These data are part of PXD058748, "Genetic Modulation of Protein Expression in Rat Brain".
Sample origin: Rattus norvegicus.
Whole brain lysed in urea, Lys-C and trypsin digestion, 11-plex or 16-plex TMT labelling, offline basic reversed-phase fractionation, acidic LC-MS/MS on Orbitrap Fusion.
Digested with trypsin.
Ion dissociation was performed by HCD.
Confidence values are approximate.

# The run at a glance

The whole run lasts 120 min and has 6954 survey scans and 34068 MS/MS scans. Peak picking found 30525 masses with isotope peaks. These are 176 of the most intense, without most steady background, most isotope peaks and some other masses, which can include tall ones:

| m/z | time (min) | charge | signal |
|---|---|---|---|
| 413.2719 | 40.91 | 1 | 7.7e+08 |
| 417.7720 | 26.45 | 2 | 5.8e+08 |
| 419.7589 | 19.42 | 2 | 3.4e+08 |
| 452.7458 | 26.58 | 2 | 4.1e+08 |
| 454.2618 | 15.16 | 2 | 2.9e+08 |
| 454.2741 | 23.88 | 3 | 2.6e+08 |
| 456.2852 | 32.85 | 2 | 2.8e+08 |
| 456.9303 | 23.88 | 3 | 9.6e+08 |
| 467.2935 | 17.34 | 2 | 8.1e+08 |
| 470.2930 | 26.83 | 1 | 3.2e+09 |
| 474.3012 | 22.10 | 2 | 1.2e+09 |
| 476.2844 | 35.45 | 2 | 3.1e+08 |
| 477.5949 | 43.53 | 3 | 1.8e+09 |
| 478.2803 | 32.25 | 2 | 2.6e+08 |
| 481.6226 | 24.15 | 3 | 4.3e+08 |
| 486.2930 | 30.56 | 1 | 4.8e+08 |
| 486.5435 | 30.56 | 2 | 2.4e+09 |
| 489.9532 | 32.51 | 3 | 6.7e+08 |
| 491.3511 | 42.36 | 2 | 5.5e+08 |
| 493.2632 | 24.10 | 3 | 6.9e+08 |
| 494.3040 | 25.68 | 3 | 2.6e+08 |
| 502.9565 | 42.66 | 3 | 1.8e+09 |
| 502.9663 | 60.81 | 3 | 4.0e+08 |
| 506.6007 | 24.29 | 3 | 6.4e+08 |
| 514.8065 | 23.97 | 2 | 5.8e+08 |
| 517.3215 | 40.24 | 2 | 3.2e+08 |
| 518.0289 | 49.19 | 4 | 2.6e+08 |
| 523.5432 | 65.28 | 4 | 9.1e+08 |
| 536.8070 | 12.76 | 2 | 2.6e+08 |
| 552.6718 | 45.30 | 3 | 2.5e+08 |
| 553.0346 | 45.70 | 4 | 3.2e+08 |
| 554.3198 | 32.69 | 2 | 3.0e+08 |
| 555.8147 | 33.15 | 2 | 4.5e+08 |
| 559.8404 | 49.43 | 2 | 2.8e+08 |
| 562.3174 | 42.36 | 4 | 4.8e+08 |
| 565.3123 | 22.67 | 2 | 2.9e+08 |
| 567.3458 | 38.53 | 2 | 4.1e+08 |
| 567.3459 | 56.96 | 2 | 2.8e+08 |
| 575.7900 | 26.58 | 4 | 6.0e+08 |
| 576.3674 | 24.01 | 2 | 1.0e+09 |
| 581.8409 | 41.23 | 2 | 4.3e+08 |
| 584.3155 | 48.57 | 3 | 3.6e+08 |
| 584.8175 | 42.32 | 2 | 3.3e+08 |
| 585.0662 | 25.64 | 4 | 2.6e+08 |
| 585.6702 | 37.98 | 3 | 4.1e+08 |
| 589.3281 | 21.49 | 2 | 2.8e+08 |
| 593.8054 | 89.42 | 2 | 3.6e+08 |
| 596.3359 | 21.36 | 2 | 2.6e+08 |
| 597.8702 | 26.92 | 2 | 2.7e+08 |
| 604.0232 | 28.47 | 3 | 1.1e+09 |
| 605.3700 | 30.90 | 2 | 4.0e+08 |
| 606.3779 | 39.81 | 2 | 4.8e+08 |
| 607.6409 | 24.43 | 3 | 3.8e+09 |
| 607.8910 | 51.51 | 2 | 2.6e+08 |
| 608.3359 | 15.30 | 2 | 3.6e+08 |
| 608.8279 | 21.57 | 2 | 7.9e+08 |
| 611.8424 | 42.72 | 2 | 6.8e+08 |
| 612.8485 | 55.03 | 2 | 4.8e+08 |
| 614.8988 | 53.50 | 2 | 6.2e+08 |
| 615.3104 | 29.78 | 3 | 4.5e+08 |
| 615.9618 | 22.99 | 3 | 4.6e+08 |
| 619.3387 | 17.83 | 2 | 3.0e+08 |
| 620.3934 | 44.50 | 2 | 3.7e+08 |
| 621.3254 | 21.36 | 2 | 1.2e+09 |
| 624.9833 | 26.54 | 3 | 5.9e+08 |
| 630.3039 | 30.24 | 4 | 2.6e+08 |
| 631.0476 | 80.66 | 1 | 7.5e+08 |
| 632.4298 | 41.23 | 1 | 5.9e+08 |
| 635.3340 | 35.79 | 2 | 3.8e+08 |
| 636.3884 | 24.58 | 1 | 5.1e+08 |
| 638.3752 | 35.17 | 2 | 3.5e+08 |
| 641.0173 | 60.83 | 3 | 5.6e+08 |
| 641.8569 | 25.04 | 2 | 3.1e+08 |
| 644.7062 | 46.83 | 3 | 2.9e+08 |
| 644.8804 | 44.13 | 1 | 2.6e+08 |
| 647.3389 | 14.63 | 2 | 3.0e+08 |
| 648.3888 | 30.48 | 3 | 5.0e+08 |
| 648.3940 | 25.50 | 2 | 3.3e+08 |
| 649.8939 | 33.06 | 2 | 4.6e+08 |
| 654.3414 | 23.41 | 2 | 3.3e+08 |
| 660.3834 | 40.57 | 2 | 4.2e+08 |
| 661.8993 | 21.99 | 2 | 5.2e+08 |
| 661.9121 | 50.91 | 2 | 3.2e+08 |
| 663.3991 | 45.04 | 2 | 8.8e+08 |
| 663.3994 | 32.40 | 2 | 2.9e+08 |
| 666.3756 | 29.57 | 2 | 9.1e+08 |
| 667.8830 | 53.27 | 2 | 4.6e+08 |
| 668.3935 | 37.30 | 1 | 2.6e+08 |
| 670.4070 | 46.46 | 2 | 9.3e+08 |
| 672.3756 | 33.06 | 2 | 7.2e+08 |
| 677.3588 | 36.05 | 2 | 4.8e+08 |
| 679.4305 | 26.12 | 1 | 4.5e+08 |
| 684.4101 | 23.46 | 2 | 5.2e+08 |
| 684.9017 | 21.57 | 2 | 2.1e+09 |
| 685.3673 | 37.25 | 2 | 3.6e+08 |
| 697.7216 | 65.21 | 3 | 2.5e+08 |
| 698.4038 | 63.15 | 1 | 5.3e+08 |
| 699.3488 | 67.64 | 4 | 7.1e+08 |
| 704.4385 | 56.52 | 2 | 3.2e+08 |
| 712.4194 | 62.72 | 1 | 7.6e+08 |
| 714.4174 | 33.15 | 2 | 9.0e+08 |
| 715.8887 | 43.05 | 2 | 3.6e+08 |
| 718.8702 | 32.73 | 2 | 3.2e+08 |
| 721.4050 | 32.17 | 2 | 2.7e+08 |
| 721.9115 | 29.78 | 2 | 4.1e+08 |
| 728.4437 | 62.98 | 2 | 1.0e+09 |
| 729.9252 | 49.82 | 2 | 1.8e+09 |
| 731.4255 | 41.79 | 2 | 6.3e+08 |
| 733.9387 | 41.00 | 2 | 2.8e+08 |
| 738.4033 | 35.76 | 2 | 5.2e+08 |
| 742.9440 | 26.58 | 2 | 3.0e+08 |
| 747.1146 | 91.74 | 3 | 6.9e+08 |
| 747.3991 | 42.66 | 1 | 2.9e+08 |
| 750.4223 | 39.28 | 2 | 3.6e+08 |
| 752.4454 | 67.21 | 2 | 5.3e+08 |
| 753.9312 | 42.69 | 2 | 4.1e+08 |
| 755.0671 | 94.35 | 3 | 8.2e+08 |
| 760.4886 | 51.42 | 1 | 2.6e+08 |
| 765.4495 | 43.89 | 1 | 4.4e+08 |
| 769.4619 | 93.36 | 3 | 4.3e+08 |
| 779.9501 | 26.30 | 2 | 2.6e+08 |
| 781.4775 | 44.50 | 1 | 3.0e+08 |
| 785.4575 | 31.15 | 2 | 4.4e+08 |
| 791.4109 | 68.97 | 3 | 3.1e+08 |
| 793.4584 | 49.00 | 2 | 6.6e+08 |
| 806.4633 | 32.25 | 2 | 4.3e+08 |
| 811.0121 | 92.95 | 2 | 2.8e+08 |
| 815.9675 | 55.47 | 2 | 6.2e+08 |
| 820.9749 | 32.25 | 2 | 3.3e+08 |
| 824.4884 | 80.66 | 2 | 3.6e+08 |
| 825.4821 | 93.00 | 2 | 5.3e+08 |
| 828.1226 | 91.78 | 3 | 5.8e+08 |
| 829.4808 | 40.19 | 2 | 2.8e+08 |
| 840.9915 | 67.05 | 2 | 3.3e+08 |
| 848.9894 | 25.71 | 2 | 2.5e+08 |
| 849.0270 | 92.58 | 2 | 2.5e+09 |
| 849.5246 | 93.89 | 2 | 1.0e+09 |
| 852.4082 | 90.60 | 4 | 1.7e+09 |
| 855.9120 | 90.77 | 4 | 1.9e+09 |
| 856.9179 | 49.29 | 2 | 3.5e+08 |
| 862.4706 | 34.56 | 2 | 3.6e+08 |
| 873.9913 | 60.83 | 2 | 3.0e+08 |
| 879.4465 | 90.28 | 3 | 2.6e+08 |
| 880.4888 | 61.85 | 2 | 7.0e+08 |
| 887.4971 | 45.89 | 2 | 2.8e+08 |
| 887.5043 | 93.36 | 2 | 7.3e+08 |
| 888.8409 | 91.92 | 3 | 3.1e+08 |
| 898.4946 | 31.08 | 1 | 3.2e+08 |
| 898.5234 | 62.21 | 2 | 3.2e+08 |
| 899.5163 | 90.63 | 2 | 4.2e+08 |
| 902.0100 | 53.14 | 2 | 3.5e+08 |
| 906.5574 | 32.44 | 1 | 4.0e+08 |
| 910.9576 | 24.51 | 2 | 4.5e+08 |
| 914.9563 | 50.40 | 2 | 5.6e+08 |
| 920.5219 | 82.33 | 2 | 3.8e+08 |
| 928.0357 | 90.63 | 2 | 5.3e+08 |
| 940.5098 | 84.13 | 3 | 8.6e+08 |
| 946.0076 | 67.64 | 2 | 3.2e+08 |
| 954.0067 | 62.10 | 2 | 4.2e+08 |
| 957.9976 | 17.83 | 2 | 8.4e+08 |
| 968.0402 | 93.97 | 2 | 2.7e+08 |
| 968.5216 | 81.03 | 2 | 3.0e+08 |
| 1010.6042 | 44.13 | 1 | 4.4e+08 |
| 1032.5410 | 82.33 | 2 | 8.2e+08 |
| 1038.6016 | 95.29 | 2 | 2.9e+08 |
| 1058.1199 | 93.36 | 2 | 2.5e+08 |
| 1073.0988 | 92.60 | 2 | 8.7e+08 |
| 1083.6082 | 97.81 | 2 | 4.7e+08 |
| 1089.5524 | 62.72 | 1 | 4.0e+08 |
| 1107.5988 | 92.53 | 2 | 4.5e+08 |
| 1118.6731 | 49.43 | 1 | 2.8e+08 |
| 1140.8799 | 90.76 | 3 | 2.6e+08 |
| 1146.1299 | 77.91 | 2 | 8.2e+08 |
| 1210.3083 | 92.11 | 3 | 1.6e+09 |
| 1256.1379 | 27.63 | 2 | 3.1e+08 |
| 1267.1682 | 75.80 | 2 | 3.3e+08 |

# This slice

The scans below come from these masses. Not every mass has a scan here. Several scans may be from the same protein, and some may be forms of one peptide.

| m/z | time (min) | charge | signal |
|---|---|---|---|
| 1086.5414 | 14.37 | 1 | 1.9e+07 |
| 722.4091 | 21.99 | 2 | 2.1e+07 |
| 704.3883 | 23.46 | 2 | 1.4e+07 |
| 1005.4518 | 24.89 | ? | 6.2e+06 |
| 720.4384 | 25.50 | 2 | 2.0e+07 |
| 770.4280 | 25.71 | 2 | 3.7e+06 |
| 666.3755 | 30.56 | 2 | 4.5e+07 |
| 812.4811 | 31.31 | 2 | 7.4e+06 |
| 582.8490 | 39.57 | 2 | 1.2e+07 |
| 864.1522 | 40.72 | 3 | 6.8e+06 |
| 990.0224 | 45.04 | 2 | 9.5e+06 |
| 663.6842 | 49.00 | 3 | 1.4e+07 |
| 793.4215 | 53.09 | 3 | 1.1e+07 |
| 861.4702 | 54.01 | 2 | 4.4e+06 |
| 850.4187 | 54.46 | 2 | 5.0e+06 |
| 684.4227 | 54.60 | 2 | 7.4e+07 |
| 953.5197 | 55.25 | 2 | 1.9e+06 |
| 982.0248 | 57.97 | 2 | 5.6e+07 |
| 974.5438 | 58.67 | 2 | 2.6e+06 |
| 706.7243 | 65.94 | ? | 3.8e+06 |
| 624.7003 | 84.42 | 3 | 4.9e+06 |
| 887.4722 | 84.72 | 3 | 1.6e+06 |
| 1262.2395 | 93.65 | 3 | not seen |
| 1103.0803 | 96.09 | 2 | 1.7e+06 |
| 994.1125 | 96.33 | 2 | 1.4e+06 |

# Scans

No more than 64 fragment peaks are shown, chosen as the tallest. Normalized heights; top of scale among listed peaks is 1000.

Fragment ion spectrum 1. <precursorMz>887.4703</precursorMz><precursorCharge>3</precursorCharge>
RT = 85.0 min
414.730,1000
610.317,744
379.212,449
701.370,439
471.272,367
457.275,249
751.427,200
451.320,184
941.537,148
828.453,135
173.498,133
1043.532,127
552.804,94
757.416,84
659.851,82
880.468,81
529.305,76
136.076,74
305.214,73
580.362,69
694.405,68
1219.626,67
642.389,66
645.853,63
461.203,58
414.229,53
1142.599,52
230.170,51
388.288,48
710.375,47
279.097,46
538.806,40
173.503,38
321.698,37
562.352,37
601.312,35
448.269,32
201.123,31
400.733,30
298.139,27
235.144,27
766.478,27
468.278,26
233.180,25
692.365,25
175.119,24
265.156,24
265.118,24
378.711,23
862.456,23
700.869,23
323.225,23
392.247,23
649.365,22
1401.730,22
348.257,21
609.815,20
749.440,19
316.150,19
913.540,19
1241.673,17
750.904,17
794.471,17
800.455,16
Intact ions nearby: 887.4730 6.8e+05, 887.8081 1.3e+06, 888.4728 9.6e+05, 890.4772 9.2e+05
Best match: (tmtpro)-SHLDAIYDVTVVYEGNEK(tmtpro)
Estimated probability: 99%
From: 1-acylglycerol-3-phosphate O-acyltransferase 5 (Agpat5, A0ABK0M2Y8)
Annotated peaks:
mz,ion
136.076,immonium Y
201.123,int VT
265.156,b2++
279.097,int YD
298.139,int DVT-H2O
305.214,intact tag
316.150,int DVT
321.698,b3++
379.212,b4++
392.247,b1
414.730,b5++
451.320,y1
471.272,b6++
529.305,b2
552.804,b7++
562.352,y2-H2O
580.362,y2
601.312,b8-H2O++
610.317,b8++
642.389,b3
659.851,b9++
694.405,y3
701.370,b10-H2O++
710.375,b10++
750.904,b11-H2O++
751.427,y4
757.416,b4
800.455,a5
828.453,b5
862.456,y5-H2O
880.468,y5
913.540,a6
941.537,b6
1043.532,y6
1142.599,y7
1219.626,b8
1241.673,y8
1401.730,b10-H2O

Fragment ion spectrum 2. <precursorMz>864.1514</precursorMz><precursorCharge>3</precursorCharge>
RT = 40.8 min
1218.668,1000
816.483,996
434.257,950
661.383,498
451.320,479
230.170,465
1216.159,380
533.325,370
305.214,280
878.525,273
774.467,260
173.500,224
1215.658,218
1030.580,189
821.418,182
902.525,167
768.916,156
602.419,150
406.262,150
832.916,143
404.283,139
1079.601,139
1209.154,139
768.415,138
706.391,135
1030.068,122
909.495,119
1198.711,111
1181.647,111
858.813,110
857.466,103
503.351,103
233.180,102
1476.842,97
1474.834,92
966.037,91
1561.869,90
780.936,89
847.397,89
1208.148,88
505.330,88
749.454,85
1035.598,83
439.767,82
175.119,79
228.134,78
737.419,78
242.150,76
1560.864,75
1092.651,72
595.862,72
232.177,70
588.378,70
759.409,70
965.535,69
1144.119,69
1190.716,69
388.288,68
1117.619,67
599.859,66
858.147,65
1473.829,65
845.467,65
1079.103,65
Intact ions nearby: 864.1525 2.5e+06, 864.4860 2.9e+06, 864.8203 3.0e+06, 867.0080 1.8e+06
Best match: (tmtpro)-EVQLQQSGPEVGRPGSSVK(tmtpro)
Estimated probability: 99%
From: RCG64225 (rCG_64225, A6KDI5)
Annotated peaks:
mz,ion
305.214,intact tag
406.262,a1
434.257,b1
439.767,y6++
451.320,y1
505.330,a2
533.325,b2
595.862,y9++
661.383,b3
737.419,y12++
774.467,b4
780.936,y13++
858.147,precursor-H2O+++
878.525,y6
902.525,b5
965.535,y16++
966.037,y16++ M+1
1030.580,b6
1079.103,y18++
1079.601,y18++ M+1
1117.619,b7
1190.716,y9
1473.829,y12
1474.834,y12 M+1
1560.864,y13
1561.869,y13 M+1

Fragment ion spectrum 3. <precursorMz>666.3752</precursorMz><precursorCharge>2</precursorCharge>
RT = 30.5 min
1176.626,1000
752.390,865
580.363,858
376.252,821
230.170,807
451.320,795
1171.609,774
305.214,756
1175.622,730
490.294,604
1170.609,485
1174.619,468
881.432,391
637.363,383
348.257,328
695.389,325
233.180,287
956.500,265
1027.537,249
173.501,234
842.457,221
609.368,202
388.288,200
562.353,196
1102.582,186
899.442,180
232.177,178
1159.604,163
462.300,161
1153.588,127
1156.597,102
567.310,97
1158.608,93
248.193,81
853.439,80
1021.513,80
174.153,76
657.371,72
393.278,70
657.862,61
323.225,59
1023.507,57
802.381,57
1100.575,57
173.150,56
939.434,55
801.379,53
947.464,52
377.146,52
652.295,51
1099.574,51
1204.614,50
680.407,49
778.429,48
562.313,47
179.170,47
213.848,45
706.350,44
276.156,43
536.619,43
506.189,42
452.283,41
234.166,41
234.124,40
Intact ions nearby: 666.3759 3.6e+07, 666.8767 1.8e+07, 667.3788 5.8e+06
Best match: (tmtpro)-AGGFDEK(tmtpro)
Estimated probability: 95%
From: Collagen alpha-1(II) chain (Col2a1, P05539)
Annotated peaks:
mz,ion
305.214,intact tag
348.257,a1
376.252,b1
377.146,int GGFD
451.320,y1
462.300,a3
490.294,b3
562.353,y2-H2O
580.363,y2
609.368,a4
637.363,b4
657.371,precursor-H2O++
657.862,precursor-NH3++
695.389,y3
752.390,b5
842.457,y4
853.439,a6
881.432,b6
956.500,y6

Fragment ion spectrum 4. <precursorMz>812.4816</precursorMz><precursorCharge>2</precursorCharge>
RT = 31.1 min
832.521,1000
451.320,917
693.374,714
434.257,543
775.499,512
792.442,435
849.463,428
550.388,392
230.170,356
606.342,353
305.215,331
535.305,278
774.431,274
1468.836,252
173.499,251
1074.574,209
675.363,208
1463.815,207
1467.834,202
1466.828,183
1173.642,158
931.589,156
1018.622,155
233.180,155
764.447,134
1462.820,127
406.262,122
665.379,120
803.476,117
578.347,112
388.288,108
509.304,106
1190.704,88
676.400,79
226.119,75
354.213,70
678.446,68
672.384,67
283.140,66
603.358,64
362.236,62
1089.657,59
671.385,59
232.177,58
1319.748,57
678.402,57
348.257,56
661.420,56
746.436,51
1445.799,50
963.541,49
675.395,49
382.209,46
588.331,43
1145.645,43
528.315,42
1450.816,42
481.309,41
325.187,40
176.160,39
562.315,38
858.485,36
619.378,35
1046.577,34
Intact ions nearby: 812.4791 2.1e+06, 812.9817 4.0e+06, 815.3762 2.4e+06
Best match: (tmtpro)-ETASVGPQVK(tmtpro)
Estimated probability: 99%
From: Zinc finger CCCH domain-containing protein 18 (Zc3h18, Q6TQE1)
Annotated peaks:
mz,ion
226.119,int PQ
283.140,int GPQ
305.215,intact tag
325.187,int PQV
382.209,int VGPQ
406.262,a1
434.257,b1
451.320,y1
535.305,b2
550.388,y2
578.347,a3
588.331,b3-H2O
606.342,b3
661.420,y3-NH3
665.379,a4
675.363,b4-H2O
678.446,y3
693.374,b4
764.447,a5
774.431,b5-H2O
775.499,y4
792.442,b5
803.476,precursor-H2O++
832.521,y5
849.463,b6
931.589,y6
1018.622,y7
1046.577,a8
1074.574,b8
1089.657,y8
1145.645,a9
1173.642,b9
1190.704,y9

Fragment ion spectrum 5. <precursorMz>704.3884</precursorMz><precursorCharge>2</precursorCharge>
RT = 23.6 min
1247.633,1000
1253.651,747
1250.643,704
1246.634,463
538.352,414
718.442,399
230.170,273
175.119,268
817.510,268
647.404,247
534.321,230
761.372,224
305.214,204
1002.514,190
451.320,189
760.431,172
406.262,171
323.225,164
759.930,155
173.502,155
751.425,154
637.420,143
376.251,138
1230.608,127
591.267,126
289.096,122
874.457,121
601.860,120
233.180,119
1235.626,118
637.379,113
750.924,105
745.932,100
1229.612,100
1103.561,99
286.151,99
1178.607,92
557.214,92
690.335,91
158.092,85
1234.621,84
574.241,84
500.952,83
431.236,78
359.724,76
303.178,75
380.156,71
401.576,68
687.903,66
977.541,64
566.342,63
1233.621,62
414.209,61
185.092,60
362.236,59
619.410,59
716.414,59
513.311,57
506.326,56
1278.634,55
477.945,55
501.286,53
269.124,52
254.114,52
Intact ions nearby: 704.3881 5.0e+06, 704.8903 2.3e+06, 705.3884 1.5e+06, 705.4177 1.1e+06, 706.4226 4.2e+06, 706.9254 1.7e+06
Best match: (tmtpro)-TQLAVC(cam)QQR
Estimated probability: 99%
From: Peptidyl-prolyl cis-trans isomerase FKBP4 (Fkbp4, Q9QVC8)
Annotated peaks:
mz,ion
158.092,y1-NH3
175.119,y1
286.151,y2-NH3
303.178,y2
305.214,intact tag
406.262,b1
414.209,y3-NH3
431.236,y3
506.326,a2
534.321,b2
574.241,y4-NH3
591.267,y4
619.410,a3
647.404,b3
690.335,y5
718.442,b4
761.372,y6
817.510,b5
874.457,y7
977.541,b6
1002.514,y8

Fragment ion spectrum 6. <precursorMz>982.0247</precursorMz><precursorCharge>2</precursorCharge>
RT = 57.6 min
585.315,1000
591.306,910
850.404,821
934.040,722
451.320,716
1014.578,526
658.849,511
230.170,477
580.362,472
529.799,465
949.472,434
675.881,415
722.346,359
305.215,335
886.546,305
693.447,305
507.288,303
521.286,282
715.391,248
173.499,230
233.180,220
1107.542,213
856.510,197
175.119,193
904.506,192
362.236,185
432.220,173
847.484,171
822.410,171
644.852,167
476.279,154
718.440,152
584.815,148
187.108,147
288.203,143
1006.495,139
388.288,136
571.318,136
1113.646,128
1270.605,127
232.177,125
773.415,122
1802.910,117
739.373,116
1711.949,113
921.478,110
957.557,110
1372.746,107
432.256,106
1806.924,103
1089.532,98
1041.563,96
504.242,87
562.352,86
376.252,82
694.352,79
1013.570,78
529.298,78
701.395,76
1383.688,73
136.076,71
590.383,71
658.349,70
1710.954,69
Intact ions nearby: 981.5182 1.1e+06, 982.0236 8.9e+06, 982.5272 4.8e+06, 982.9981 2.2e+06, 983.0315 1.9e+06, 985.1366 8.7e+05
Best match: (tmtpro)-GNDMQVGTYIEK(tmtpro)
Estimated probability: 99%
From: NADH-ubiquinone oxidoreductase 75 kDa subunit, mitochondrial (Ndufs1, Q66HF1)
Annotated peaks:
mz,ion
136.076,immonium Y
305.215,intact tag
362.236,b1
451.320,y1
476.279,b2
562.352,y2-H2O
580.362,y2
591.306,b3
693.447,y3
694.352,a4
722.346,b4
822.410,a5
850.404,b5
856.510,y4
921.478,a6
949.472,b6
957.557,y5
1006.495,b7
1014.578,y6
1089.532,b8-H2O
1107.542,b8
1113.646,y7
1270.605,b9
1372.746,y9
1383.688,b10

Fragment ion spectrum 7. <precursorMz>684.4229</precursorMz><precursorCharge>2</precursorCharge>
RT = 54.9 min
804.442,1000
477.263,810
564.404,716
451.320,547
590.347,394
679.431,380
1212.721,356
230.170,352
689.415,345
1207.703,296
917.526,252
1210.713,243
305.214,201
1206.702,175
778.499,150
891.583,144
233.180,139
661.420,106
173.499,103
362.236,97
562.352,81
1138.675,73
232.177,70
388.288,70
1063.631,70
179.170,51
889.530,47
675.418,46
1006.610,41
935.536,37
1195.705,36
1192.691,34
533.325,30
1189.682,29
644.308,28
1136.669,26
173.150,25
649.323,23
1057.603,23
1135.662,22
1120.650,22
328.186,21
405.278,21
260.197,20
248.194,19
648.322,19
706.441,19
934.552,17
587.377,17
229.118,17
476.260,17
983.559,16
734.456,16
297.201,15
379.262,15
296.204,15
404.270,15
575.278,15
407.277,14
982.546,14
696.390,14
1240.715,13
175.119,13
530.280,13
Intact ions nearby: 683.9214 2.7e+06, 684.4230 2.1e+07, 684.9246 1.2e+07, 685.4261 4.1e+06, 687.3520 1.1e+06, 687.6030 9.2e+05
Best match: (tmtpro)-GDIVDIK(tmtpro)
Estimated probability: 99%
From: Large ribosomal subunit protein eL21 (Rpl21, P20280)
Annotated peaks:
mz,ion
229.118,int DI
305.214,intact tag
328.186,int DIV
362.236,b1
451.320,y1
477.263,b2
562.352,a3
564.404,y2
590.347,b3
661.420,y3-H2O
675.418,precursor-H2O++
679.431,y3
689.415,b4
778.499,y4
804.442,b5
889.530,a6
891.583,y5
917.526,b6
1006.610,y6

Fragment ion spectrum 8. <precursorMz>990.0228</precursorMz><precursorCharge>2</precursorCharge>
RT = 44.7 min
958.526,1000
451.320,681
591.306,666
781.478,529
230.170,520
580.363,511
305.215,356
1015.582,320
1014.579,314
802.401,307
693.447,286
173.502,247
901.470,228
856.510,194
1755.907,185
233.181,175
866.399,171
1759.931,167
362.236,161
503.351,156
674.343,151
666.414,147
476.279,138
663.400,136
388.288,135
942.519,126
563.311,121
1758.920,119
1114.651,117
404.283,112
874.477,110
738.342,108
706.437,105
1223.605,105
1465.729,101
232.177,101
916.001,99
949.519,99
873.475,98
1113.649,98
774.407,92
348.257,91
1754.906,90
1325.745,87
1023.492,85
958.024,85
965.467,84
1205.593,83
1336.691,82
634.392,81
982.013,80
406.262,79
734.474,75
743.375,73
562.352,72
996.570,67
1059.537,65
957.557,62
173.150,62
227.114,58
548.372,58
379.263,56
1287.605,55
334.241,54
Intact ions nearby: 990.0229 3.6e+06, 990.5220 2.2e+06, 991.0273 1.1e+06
Compared with scan 6, the neutral mass is about 16.00 Da heavier. Recurring here: that scan's b3, y1, y2, y3, y4, y5, y6 and y7. Shifted by that mass: scan 6's b4 to 738.342, b5 to 866.399, b6 to 965.467.
Best match: (tmtpro)-GNDM(ox)QVGTYIEK(tmtpro)
Estimated probability: 99%
From: NADH-ubiquinone oxidoreductase 75 kDa subunit, mitochondrial (Ndufs1, Q66HF1)
Annotated peaks:
mz,ion
305.215,intact tag
334.241,a1
362.236,b1
451.320,y1
476.279,b2
562.352,y2-H2O
563.311,a3
580.363,y2
591.306,b3
674.343,b4-CH4SO
693.447,y3
738.342,b4
802.401,b5-CH4SO
856.510,y4
866.399,b5
901.470,b6-CH4SO
957.557,y5
958.024,precursor-CH4SO++
965.467,b6
996.570,y6-H2O
1014.579,y6
1015.582,y6 M+1
1059.537,b8-CH4SO
1113.649,y7
1114.651,y7 M+1

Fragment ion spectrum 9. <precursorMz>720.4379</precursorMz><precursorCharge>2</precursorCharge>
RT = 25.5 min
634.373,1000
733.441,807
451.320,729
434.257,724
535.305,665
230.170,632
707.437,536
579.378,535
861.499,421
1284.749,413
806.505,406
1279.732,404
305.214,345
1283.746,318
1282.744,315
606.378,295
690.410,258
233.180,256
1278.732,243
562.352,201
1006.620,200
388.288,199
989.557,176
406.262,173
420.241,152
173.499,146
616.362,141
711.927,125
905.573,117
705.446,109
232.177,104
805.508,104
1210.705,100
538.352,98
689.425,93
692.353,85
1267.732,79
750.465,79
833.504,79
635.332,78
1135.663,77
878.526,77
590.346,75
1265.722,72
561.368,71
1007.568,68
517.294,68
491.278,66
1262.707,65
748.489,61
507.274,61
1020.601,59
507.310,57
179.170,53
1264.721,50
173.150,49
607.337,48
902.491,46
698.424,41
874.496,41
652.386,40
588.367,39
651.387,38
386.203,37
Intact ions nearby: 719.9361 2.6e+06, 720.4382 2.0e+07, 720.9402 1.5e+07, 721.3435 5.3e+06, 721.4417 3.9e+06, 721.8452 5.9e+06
Best match: (tmtpro)-ETVVQQK(tmtpro)
Estimated probability: 99%
From: Neuronal pentraxin-2 (Nptx2, P97738)
Annotated peaks:
mz,ion
305.214,intact tag
406.262,a1
434.257,b1
451.320,y1
507.310,a2
517.294,b2-H2O
535.305,b2
561.368,y2-H2O
562.352,y2-NH3
579.378,y2
606.378,a3
616.362,b3-H2O
634.373,b3
689.425,y3-H2O
690.410,y3-NH3
705.446,a4
707.437,y3
711.927,precursor-NH3++
733.441,b4
806.505,y4
833.504,a5
861.499,b5
905.573,y5
989.557,b6
1006.620,y6

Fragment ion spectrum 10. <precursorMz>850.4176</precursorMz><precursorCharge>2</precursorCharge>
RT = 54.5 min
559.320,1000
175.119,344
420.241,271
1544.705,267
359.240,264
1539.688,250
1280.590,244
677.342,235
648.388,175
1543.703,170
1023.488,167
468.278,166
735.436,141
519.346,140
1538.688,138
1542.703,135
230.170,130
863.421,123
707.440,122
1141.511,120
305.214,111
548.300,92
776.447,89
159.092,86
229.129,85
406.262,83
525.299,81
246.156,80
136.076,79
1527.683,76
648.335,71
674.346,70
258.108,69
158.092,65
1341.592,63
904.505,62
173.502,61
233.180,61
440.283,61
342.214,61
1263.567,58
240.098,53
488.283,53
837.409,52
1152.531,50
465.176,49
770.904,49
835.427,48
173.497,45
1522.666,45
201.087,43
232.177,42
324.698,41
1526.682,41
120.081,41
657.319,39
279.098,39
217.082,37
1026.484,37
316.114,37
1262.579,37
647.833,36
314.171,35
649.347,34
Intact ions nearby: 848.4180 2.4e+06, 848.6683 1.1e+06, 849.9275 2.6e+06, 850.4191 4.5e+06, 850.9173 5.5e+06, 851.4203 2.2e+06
Best match: (tmtpro)-DQEWYDAEIAR
Estimated probability: 99%
From: Coiled-coil domain-containing protein 50 (Ccdc50, Q810U0)
Annotated peaks:
mz,ion
136.076,immonium Y
158.092,y1-NH3
159.092,immonium W
175.119,y1
201.087,int AE
229.129,y2-NH3
240.098,int QE-H2O
246.156,y2
258.108,int QE
279.098,int YD
305.214,intact tag
314.171,int AEI
316.114,int DAE
342.214,y3-NH3
359.240,y3
420.241,b1
465.176,int WYD
488.283,y4
548.300,b2
559.320,y5
649.347,a3
657.319,y6-NH3
674.346,y6
677.342,b3
835.427,a4
837.409,y7
863.421,b4
1023.488,y8
1026.484,b5
1141.511,b6
1152.531,y9
1262.579,y10-H2O
1263.567,y10-NH3
1280.590,y10
1341.592,b8

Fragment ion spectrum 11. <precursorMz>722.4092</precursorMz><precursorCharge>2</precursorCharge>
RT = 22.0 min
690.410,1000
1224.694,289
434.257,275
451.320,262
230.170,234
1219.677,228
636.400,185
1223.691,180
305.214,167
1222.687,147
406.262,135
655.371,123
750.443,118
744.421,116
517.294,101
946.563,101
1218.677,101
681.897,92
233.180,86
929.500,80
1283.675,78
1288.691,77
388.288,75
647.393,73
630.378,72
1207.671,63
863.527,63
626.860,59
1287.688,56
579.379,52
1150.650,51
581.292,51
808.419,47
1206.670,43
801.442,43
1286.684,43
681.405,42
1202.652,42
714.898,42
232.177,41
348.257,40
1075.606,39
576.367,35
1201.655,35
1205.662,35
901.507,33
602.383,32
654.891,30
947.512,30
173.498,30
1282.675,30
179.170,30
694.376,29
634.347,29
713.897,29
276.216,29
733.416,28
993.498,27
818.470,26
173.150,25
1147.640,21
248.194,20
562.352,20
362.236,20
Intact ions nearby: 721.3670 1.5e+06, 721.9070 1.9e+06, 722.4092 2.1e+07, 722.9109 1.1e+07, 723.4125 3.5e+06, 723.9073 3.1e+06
Best match: (tmtpro)-EM(ox)LNGQK(tmtpro)
Estimated probability: 99%
From: Glycerol-3-phosphate dehydrogenase [NAD(+)], cytoplasmic (Gpd1, O35077)
Annotated peaks:
mz,ion
305.214,intact tag
406.262,a1
434.257,b1
451.320,y1
517.294,b2-CH4SO
562.352,y2-NH3
579.379,y2
581.292,b2
630.378,b3-CH4SO
636.400,y3
690.410,precursor-CH4SO++
694.376,b3
713.897,precursor-NH3++
733.416,y4-NH3
744.421,b4-CH4SO
750.443,y4
801.442,b5-CH4SO
808.419,b4
863.527,y5
929.500,b6-CH4SO
946.563,y6-CH4SO
993.498,b6

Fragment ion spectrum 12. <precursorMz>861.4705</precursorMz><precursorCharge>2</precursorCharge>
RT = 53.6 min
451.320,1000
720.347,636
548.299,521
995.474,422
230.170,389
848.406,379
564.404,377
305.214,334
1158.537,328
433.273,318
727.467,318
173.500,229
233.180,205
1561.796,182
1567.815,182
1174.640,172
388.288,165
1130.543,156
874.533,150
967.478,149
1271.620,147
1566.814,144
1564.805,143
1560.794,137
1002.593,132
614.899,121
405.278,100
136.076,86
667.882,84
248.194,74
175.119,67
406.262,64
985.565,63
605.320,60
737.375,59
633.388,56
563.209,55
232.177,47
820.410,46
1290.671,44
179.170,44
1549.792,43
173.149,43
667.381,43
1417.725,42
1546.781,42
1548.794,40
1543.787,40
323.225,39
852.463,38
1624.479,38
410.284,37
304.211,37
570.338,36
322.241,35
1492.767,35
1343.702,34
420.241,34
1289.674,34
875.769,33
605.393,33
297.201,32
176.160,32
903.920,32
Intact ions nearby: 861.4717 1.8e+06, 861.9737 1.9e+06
Best match: (tmtpro)-QDGDQFYIK(tmtpro)
Estimated probability: 99%
From: Cellular retinoic acid-binding protein 1 (Crabp1, P62966)
Annotated peaks:
mz,ion
136.076,immonium Y
305.214,intact tag
405.278,a1
433.273,b1
451.320,y1
548.299,b2
564.404,y2
605.320,b3
720.347,b4
727.467,y3
820.410,a5
848.406,b5
852.463,precursor-H2O++
874.533,y4
967.478,a6
985.565,y5-NH3
995.474,b6
1002.593,y5
1130.543,a7
1158.537,b7
1174.640,y7
1271.620,b8
1289.674,y8
1290.671,y8 M+1

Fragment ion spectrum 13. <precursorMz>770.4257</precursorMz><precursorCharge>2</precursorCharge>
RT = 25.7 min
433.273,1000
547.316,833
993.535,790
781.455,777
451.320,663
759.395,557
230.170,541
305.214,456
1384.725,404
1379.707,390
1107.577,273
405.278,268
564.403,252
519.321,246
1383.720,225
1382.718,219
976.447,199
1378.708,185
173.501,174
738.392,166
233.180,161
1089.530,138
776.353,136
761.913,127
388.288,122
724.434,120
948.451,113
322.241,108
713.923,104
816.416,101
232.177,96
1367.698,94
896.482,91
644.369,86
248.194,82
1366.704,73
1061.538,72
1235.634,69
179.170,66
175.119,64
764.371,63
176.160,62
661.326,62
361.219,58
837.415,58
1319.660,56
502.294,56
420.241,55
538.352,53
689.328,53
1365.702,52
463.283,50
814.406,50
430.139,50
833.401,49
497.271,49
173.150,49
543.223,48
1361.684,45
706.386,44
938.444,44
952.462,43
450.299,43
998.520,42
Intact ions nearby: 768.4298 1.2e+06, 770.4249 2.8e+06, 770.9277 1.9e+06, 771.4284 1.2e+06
Best match: (tmtpro)-QNPDGC(cam)LK(tmtpro)
Estimated probability: 99%
From: Heparan sulfate proteoglycan 2 (Hspg2, F1LTJ5)
Annotated peaks:
mz,ion
305.214,intact tag
405.278,a1
430.139,int PDGC(cam)
433.273,b1
451.320,y1
497.271,y6++
519.321,a2
543.223,int PDGC(cam)L
547.316,b2
564.403,y2
644.369,b3
724.434,y3
759.395,b4
761.913,precursor-NH3++
781.455,y4
816.416,b5
896.482,y5
948.451,a6
976.447,b6
993.535,y6
1061.538,a7
1089.530,b7
1107.577,y7

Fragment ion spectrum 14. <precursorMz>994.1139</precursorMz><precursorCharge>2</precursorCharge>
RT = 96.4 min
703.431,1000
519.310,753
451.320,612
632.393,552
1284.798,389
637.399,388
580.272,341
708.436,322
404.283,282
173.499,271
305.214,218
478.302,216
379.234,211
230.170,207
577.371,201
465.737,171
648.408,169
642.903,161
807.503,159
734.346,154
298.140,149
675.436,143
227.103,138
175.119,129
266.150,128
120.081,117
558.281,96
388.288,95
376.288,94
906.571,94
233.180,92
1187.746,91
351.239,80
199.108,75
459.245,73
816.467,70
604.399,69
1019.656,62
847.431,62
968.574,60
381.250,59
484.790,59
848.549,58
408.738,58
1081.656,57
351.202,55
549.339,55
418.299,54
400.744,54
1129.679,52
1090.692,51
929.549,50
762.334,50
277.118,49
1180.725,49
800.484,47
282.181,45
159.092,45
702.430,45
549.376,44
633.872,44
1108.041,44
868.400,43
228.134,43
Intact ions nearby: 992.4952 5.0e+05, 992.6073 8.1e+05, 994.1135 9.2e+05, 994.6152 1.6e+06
Best match: (tmtpro)-VDLAPPALVVAWK(tmtpro)
Estimated probability: 99%
From: Guanine nucleotide-binding protein-like 1 (Gnl1, Q6MG06)
Annotated peaks:
mz,ion
159.092,immonium W
266.150,int APP
282.181,int LAP
305.214,intact tag
376.288,a1
379.234,int LAPP
381.250,int PALV
404.283,b1
451.320,y1
478.302,int PPALV
519.310,b2
577.371,int PPALVV
604.399,a3
632.393,b3
637.399,y2
642.903,y9++
675.436,a4
703.431,b4
708.436,y3
800.484,b5
807.503,y4
906.571,y5
968.574,b7
1019.656,y6
1081.656,b8
1090.692,y7
1180.725,b9
1187.746,y8
1284.798,y9

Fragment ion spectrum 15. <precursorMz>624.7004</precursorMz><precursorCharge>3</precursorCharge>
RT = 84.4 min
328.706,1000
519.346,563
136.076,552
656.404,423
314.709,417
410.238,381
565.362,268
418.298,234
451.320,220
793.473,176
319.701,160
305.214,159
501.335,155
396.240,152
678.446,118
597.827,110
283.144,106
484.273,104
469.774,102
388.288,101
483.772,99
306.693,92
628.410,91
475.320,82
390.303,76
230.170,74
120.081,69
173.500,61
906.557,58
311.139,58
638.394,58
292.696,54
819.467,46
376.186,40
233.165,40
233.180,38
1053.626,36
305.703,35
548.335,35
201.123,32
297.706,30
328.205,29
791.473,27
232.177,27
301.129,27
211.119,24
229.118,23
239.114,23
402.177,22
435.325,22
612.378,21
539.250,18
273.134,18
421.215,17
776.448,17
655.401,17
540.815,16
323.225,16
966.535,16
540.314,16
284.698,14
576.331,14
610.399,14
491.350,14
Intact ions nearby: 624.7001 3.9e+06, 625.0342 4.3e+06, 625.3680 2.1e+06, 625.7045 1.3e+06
Best match: (tmtpro)-ITHYFIDLNK(tmtpro)
Estimated probability: 99%
From: Phytanoyl-CoA hydroxylase-interacting protein-like (Phyhipl, Q6AYN4)
Annotated peaks:
mz,ion
120.081,immonium F
136.076,immonium Y
201.123,int ID-CO
211.119,int TH-CO
229.118,int ID
239.114,int TH
273.134,int HY-CO
283.144,int YF-CO
301.129,int HY
305.214,intact tag
311.139,int YF
319.701,b3-H2O++
328.706,b3++
376.186,int FID
390.303,a1
402.177,int THY
410.238,b4++
418.298,b1
451.320,y1
483.772,b5++
484.273,b5++ M+1
491.350,a2
501.335,b2-H2O
519.346,b2
539.250,int YFID
540.314,b6++
540.815,b6++ M+1
548.335,y2-NH3
565.362,y2
597.827,b7++
628.410,a3
638.394,b3-H2O
656.404,b3
678.446,y3
776.448,y4-NH3
791.473,a4
793.473,y4
819.467,b4
906.557,y5
966.535,b5
1053.626,y6

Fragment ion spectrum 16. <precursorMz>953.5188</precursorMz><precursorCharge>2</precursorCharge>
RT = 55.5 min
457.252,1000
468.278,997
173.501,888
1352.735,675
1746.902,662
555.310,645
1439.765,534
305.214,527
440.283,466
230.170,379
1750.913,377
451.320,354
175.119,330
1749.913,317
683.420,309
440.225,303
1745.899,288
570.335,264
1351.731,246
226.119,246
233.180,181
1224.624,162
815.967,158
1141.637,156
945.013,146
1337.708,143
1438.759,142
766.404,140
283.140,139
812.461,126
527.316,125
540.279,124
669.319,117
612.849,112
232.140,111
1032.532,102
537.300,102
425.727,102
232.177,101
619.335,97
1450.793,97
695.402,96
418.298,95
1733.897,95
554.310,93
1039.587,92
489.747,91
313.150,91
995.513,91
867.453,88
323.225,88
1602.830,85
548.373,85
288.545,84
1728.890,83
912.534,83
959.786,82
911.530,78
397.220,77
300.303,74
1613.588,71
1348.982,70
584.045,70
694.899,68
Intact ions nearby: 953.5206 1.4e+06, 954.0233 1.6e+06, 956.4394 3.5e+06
Best match: (tmtpro)-YSPNTQVEILPQGR
Estimated probability: 99%
From: Macrophage-capping protein (Capg, Q6AYC4)
Annotated peaks:
mz,ion
175.119,y1
226.119,int PQ
232.140,y2
283.140,int PQG
305.214,intact tag
313.150,int PNT
440.225,y4-NH3
440.283,a1
457.252,y4
468.278,b1
527.316,a2
537.300,b2-H2O
540.279,int PNTQV
555.310,b2
570.335,y5
619.335,y11-NH3++
669.319,int PNTQVE
683.420,y6
766.404,b4
812.461,y7
867.453,b5
911.530,y8
912.534,y8 M+1
945.013,precursor-NH3++
995.513,b6
1039.587,y9
1351.731,y12
1438.759,y13

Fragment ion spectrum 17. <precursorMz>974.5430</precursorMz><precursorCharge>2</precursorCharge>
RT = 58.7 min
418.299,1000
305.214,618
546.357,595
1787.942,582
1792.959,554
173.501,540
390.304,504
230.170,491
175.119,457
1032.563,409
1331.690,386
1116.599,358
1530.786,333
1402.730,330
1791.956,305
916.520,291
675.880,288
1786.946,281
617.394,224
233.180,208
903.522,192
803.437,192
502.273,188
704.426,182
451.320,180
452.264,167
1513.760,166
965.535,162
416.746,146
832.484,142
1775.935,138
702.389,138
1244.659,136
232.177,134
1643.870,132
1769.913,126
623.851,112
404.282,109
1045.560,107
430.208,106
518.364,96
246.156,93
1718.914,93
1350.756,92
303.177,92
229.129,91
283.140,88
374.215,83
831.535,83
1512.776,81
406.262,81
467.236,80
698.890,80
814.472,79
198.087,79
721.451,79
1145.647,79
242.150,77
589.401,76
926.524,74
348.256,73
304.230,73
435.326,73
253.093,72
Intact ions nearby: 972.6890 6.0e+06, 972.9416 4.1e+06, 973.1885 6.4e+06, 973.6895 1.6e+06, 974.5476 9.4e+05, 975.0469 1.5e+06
Best match: (tmtpro)-LQASQAEITSLQQAR
Estimated probability: 99%
From: Golgin A3 (Golga3, D3ZLD5)
Annotated peaks:
mz,ion
175.119,y1
229.129,y2-NH3
242.150,int LQ
246.156,y2
305.214,intact tag
374.215,y3
390.304,a1
418.299,b1
502.273,y4
518.364,a2
546.357,b2
589.401,a3
617.394,b3
702.389,y6
704.426,b4
803.437,y7
814.472,b5-H2O
832.484,b5
903.522,b6
916.520,y8
965.535,precursor-H2O++
1032.563,b7
1045.560,y9
1116.599,y10
1145.647,b8
1244.659,y11
1331.690,y12
1402.730,y13
1512.776,y14-H2O
1513.760,y14-NH3
1530.786,y14

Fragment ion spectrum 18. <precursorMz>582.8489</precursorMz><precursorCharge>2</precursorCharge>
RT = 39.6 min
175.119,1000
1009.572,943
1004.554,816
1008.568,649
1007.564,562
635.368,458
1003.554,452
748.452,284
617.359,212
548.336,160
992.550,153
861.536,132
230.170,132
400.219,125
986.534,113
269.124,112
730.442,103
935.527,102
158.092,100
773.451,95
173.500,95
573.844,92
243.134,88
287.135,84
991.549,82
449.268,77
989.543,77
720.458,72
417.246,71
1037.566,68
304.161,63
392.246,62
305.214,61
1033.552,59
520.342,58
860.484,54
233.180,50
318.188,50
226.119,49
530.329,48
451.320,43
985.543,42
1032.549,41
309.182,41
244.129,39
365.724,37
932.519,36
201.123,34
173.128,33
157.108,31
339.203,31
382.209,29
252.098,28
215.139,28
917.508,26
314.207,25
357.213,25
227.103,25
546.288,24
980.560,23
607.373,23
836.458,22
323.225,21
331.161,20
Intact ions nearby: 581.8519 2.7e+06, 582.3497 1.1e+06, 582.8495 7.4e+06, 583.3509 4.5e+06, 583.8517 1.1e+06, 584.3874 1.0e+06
Best match: (tmtpro)-SGVSILER
Estimated probability: 99%
From: DnaJ homolog subfamily C member 16 (Dnajc16, Q5FVM7)
Annotated peaks:
mz,ion
157.108,y1-H2O
158.092,y1-NH3
175.119,y1
226.119,int GVS-H2O
244.129,int GVS
287.135,y2-NH3
304.161,y2
305.214,intact tag
309.182,y5++
314.207,int SIL
357.213,int GVSI
392.246,b1
400.219,y3-NH3
417.246,y3
449.268,b2
520.342,a3
530.329,y4
548.336,b3
573.844,precursor-H2O++
607.373,a4
617.359,y5
635.368,b4
720.458,a5
730.442,b5-H2O
748.452,b5
773.451,y7
861.536,b6

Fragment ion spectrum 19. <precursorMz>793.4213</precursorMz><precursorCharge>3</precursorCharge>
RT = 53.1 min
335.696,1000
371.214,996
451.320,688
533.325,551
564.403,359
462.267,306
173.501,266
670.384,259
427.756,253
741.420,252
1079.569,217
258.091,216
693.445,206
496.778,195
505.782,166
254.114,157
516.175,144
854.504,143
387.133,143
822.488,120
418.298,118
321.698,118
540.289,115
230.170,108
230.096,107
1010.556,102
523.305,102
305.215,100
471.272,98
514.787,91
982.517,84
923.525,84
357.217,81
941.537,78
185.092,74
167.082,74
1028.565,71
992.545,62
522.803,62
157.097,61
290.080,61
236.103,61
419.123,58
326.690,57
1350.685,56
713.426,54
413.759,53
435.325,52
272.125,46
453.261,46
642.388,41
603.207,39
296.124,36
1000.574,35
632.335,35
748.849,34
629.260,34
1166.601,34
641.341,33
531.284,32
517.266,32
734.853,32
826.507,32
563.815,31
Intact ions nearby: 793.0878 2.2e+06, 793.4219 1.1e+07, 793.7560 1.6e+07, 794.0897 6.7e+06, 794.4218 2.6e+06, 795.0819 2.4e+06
Best match: (tmtpro)-LDHALSSPSSPC(cam)EEIK(tmtpro)
Estimated probability: 99%
From: Phytanoyl-CoA hydroxylase-interacting protein-like (Phyhipl, Q6AYN4)
Annotated peaks:
mz,ion
157.097,int SP-CO
167.082,int SP-H2O
185.092,int SP
230.096,int PC(cam)-CO
254.114,int SSP-H2O
258.091,int PC(cam)
272.125,int SSP
290.080,int C(cam)E
305.215,intact tag
326.690,b3-H2O++
335.696,b3++
371.214,b4++
387.133,int PC(cam)E
418.298,b1
419.123,int C(cam)EE
427.756,b5++
451.320,y1
462.267,b6-H2O++
471.272,b6++
505.782,b7-H2O++
514.787,b7++
516.175,int PC(cam)EE
531.284,y6-H2O++
533.325,b2
540.289,y6++
564.403,y2
629.260,int PC(cam)EEI
641.341,b10-H2O++
642.388,a3
670.384,b3
693.445,y3
713.426,a4
741.420,b4
822.488,y4
826.507,a5
854.504,b5
923.525,b6-H2O
941.537,b6
982.517,y5
1000.574,a7
1010.556,b7-H2O
1028.565,b7
1079.569,y6
1166.601,y7
1350.685,y9

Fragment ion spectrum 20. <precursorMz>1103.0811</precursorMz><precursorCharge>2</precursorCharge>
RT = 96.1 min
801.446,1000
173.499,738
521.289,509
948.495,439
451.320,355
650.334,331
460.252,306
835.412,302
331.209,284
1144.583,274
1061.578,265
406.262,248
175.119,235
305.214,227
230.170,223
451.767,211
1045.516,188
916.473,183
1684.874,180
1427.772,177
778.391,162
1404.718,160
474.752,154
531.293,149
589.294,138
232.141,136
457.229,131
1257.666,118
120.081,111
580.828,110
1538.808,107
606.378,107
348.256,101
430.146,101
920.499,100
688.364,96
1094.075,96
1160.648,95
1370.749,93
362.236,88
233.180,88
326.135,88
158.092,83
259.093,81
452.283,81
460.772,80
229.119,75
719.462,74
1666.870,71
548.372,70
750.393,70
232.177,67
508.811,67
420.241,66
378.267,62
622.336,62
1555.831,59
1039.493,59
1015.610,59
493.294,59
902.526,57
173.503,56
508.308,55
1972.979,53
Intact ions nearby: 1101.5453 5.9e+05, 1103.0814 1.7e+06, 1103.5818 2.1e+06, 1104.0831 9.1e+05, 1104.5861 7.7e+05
Best match: (tmtpro)-TDEQGLIVEDLVEEVGR
Estimated probability: 99%
From: Ras GTPase-activating protein 1 (Rasa1, P50904)
Annotated peaks:
mz,ion
158.092,y1-NH3
175.119,y1
229.119,int VE
232.141,y2
259.093,int EE
305.214,intact tag
331.209,y3
378.267,a1
406.262,b1
457.229,int IVED
460.252,y4
493.294,a2
521.289,b2
589.294,y5
622.336,a3
650.334,b3
688.364,y6
750.393,a4
778.391,b4
801.446,y7
835.412,b5
916.473,y8
920.499,a6
948.495,b6
1045.516,y9
1061.578,b7
1094.075,precursor-H2O++
1144.583,y10
1160.648,b8
1257.666,y11
1370.749,y12
1404.718,b10
1427.772,y13
1538.808,y14-NH3
1555.831,y14
1666.870,y15-H2O
1684.874,y15

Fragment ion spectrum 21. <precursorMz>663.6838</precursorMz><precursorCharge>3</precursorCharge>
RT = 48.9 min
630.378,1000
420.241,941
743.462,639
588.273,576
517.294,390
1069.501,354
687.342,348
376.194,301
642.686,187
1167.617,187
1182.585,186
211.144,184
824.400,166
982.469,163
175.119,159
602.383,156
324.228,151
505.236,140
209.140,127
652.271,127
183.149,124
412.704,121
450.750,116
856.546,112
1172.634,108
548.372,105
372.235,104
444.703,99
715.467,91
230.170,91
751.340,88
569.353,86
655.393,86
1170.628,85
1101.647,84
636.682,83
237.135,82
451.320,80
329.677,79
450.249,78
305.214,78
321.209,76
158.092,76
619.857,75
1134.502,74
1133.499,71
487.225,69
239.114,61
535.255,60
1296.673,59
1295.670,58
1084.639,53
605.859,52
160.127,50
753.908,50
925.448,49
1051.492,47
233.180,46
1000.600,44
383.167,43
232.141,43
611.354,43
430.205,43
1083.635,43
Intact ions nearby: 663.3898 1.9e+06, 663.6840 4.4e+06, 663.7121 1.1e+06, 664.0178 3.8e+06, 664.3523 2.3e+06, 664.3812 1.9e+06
Best match: (tmtpro)-DPLLLSGTHVM(ox)EGSGR
Estimated probability: 99%
From: Plasma membrane calcium-transporting ATPase 1 (Atp2b1, P11505)
Annotated peaks:
mz,ion
158.092,y1-NH3
175.119,y1
183.149,int PL-CO
209.140,int HV-CO
211.144,int PL
232.141,y2
237.135,int HV
239.114,int TH
305.214,intact tag
324.228,int PLL
376.194,y4
383.167,int SGTH
412.704,y8-CH4SO++
420.241,b1
444.703,y8++
487.225,y5-H2O
505.236,y5
517.294,b2
588.273,y6-CH4SO
602.383,a3
619.857,b9++
630.378,b3
652.271,y6
687.342,y7-CH4SO
715.467,a4
743.462,b4
751.340,y7
824.400,y8-CH4SO
856.546,b5
925.448,y9-CH4SO
982.469,y10-CH4SO
1000.600,b7
1069.501,y11-CH4SO
1083.635,b8-H2O
1084.639,b8-H2O M+1
1101.647,b8
1133.499,y11
1134.502,y11 M+1
1182.585,y12-CH4SO
1295.670,y13-CH4SO
1296.673,y13-CH4SO M+1

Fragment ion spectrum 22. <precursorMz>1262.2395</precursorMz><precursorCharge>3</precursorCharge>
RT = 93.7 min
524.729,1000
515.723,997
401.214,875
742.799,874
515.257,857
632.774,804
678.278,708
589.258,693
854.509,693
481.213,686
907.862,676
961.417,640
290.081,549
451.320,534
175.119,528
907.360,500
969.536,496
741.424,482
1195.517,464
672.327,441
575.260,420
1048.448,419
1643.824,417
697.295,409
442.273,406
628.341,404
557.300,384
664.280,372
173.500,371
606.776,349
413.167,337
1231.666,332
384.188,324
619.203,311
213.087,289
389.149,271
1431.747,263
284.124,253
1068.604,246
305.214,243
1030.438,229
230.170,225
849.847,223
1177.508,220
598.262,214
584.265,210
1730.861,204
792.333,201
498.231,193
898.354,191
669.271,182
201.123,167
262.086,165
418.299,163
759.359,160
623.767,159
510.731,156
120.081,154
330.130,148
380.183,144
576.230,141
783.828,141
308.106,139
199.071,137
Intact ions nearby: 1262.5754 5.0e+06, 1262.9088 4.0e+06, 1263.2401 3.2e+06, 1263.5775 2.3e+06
Best match: (tmtpro)-HDDSSDSFC(cam)EVDDIQSPDAEYVDLLLNPER
Estimated probability: 99%
From: ERO1-like protein alpha (Ero1a, Q8R4A1)
Annotated peaks:
mz,ion
120.081,immonium F
175.119,y1
213.087,int PD
262.086,int C(cam)E-CO
284.124,int PDA
290.081,int C(cam)E
305.214,intact tag
308.106,int FC(cam)
330.130,int VDD
380.183,b4++
384.188,y3-NH3
389.149,int C(cam)EV
401.214,y3
413.167,int PDAE
442.273,b1
481.213,b6++
498.231,y4-NH3
515.257,y4
515.723,b7-H2O++
524.729,b7++
557.300,b2
576.230,int PDAEY
589.258,b8-H2O++
598.262,b8++
628.341,y5
669.271,b9-H2O++
672.327,b3
678.278,b9++
741.424,y6
742.799,b10++
759.359,b4
792.333,b11++
849.847,b12++
854.509,y7
898.354,b13-H2O++
907.360,b13++
907.862,b13++ M+1
961.417,b6
969.536,y8
1030.438,b7-H2O
1048.448,b7
1068.604,y9
1195.517,b8
1231.666,y10
1431.747,y12
1643.824,y14
1730.861,y15

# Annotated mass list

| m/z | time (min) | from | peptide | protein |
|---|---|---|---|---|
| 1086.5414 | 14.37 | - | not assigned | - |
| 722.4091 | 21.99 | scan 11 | (tmtpro)-EM(ox)LNGQK(tmtpro) | Gpd1 |
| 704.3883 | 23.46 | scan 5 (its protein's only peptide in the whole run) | (tmtpro)-TQLAVC(cam)QQR | Fkbp4 (rests on one peptide) |
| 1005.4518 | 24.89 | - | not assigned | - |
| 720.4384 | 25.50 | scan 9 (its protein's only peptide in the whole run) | (tmtpro)-ETVVQQK(tmtpro) | Nptx2 (rests on one peptide) |
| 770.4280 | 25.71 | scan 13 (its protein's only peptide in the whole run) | (tmtpro)-QNPDGC(cam)LK(tmtpro) | Hspg2 (rests on one peptide) |
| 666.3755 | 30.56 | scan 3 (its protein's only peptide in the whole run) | (tmtpro)-AGGFDEK(tmtpro) | Col2a1 (rests on one peptide) |
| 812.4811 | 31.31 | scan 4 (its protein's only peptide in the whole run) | (tmtpro)-ETASVGPQVK(tmtpro) | Zc3h18 (rests on one peptide) |
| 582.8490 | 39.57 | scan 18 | (tmtpro)-SGVSILER | Dnajc16 |
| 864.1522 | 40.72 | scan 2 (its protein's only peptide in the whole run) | (tmtpro)-EVQLQQSGPEVGRPGSSVK(tmtpro) | RCG64225 (A6KDI5) (rests on one peptide) |
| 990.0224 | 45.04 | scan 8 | (tmtpro)-GNDM(ox)QVGTYIEK(tmtpro) | Ndufs1 |
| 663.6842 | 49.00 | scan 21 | (tmtpro)-DPLLLSGTHVM(ox)EGSGR | Atp2b1 |
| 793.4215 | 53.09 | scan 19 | (tmtpro)-LDHALSSPSSPC(cam)EEIK(tmtpro) | Phyhipl |
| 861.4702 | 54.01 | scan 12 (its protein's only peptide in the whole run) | (tmtpro)-QDGDQFYIK(tmtpro) | Crabp1 (rests on one peptide) |
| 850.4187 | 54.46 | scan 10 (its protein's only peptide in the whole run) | (tmtpro)-DQEWYDAEIAR | Ccdc50 (rests on one peptide) |
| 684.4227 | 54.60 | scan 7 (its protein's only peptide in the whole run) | (tmtpro)-GDIVDIK(tmtpro) | Rpl21 (rests on one peptide) |
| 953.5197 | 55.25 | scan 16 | (tmtpro)-YSPNTQVEILPQGR | Capg |
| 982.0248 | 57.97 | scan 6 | (tmtpro)-GNDMQVGTYIEK(tmtpro) | Ndufs1 |
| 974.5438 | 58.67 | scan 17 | (tmtpro)-LQASQAEITSLQQAR | Golga3 |
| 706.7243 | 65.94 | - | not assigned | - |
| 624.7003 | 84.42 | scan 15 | (tmtpro)-ITHYFIDLNK(tmtpro) | Phyhipl |
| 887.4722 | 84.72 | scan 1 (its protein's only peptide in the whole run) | (tmtpro)-SHLDAIYDVTVVYEGNEK(tmtpro) | Agpat5 (rests on one peptide) |
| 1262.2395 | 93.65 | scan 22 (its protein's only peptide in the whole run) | (tmtpro)-HDDSSDSFC(cam)EVDDIQSPDAEYVDLLLNPER | Ero1a (rests on one peptide) |
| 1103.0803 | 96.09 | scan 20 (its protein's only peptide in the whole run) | (tmtpro)-TDEQGLIVEDLVEEVGR | Rasa1 (rests on one peptide) |
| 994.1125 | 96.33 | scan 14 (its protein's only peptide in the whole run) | (tmtpro)-VDLAPPALVVAWK(tmtpro) | Gnl1 (rests on one peptide) |

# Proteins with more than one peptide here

- Scans 15 and 19: 2 peptides of Phytanoyl-CoA hydroxylase-interacting protein-like (Phyhipl, Q6AYN4). These scans cover residues 6-21 and 79-88 of its 375 residues.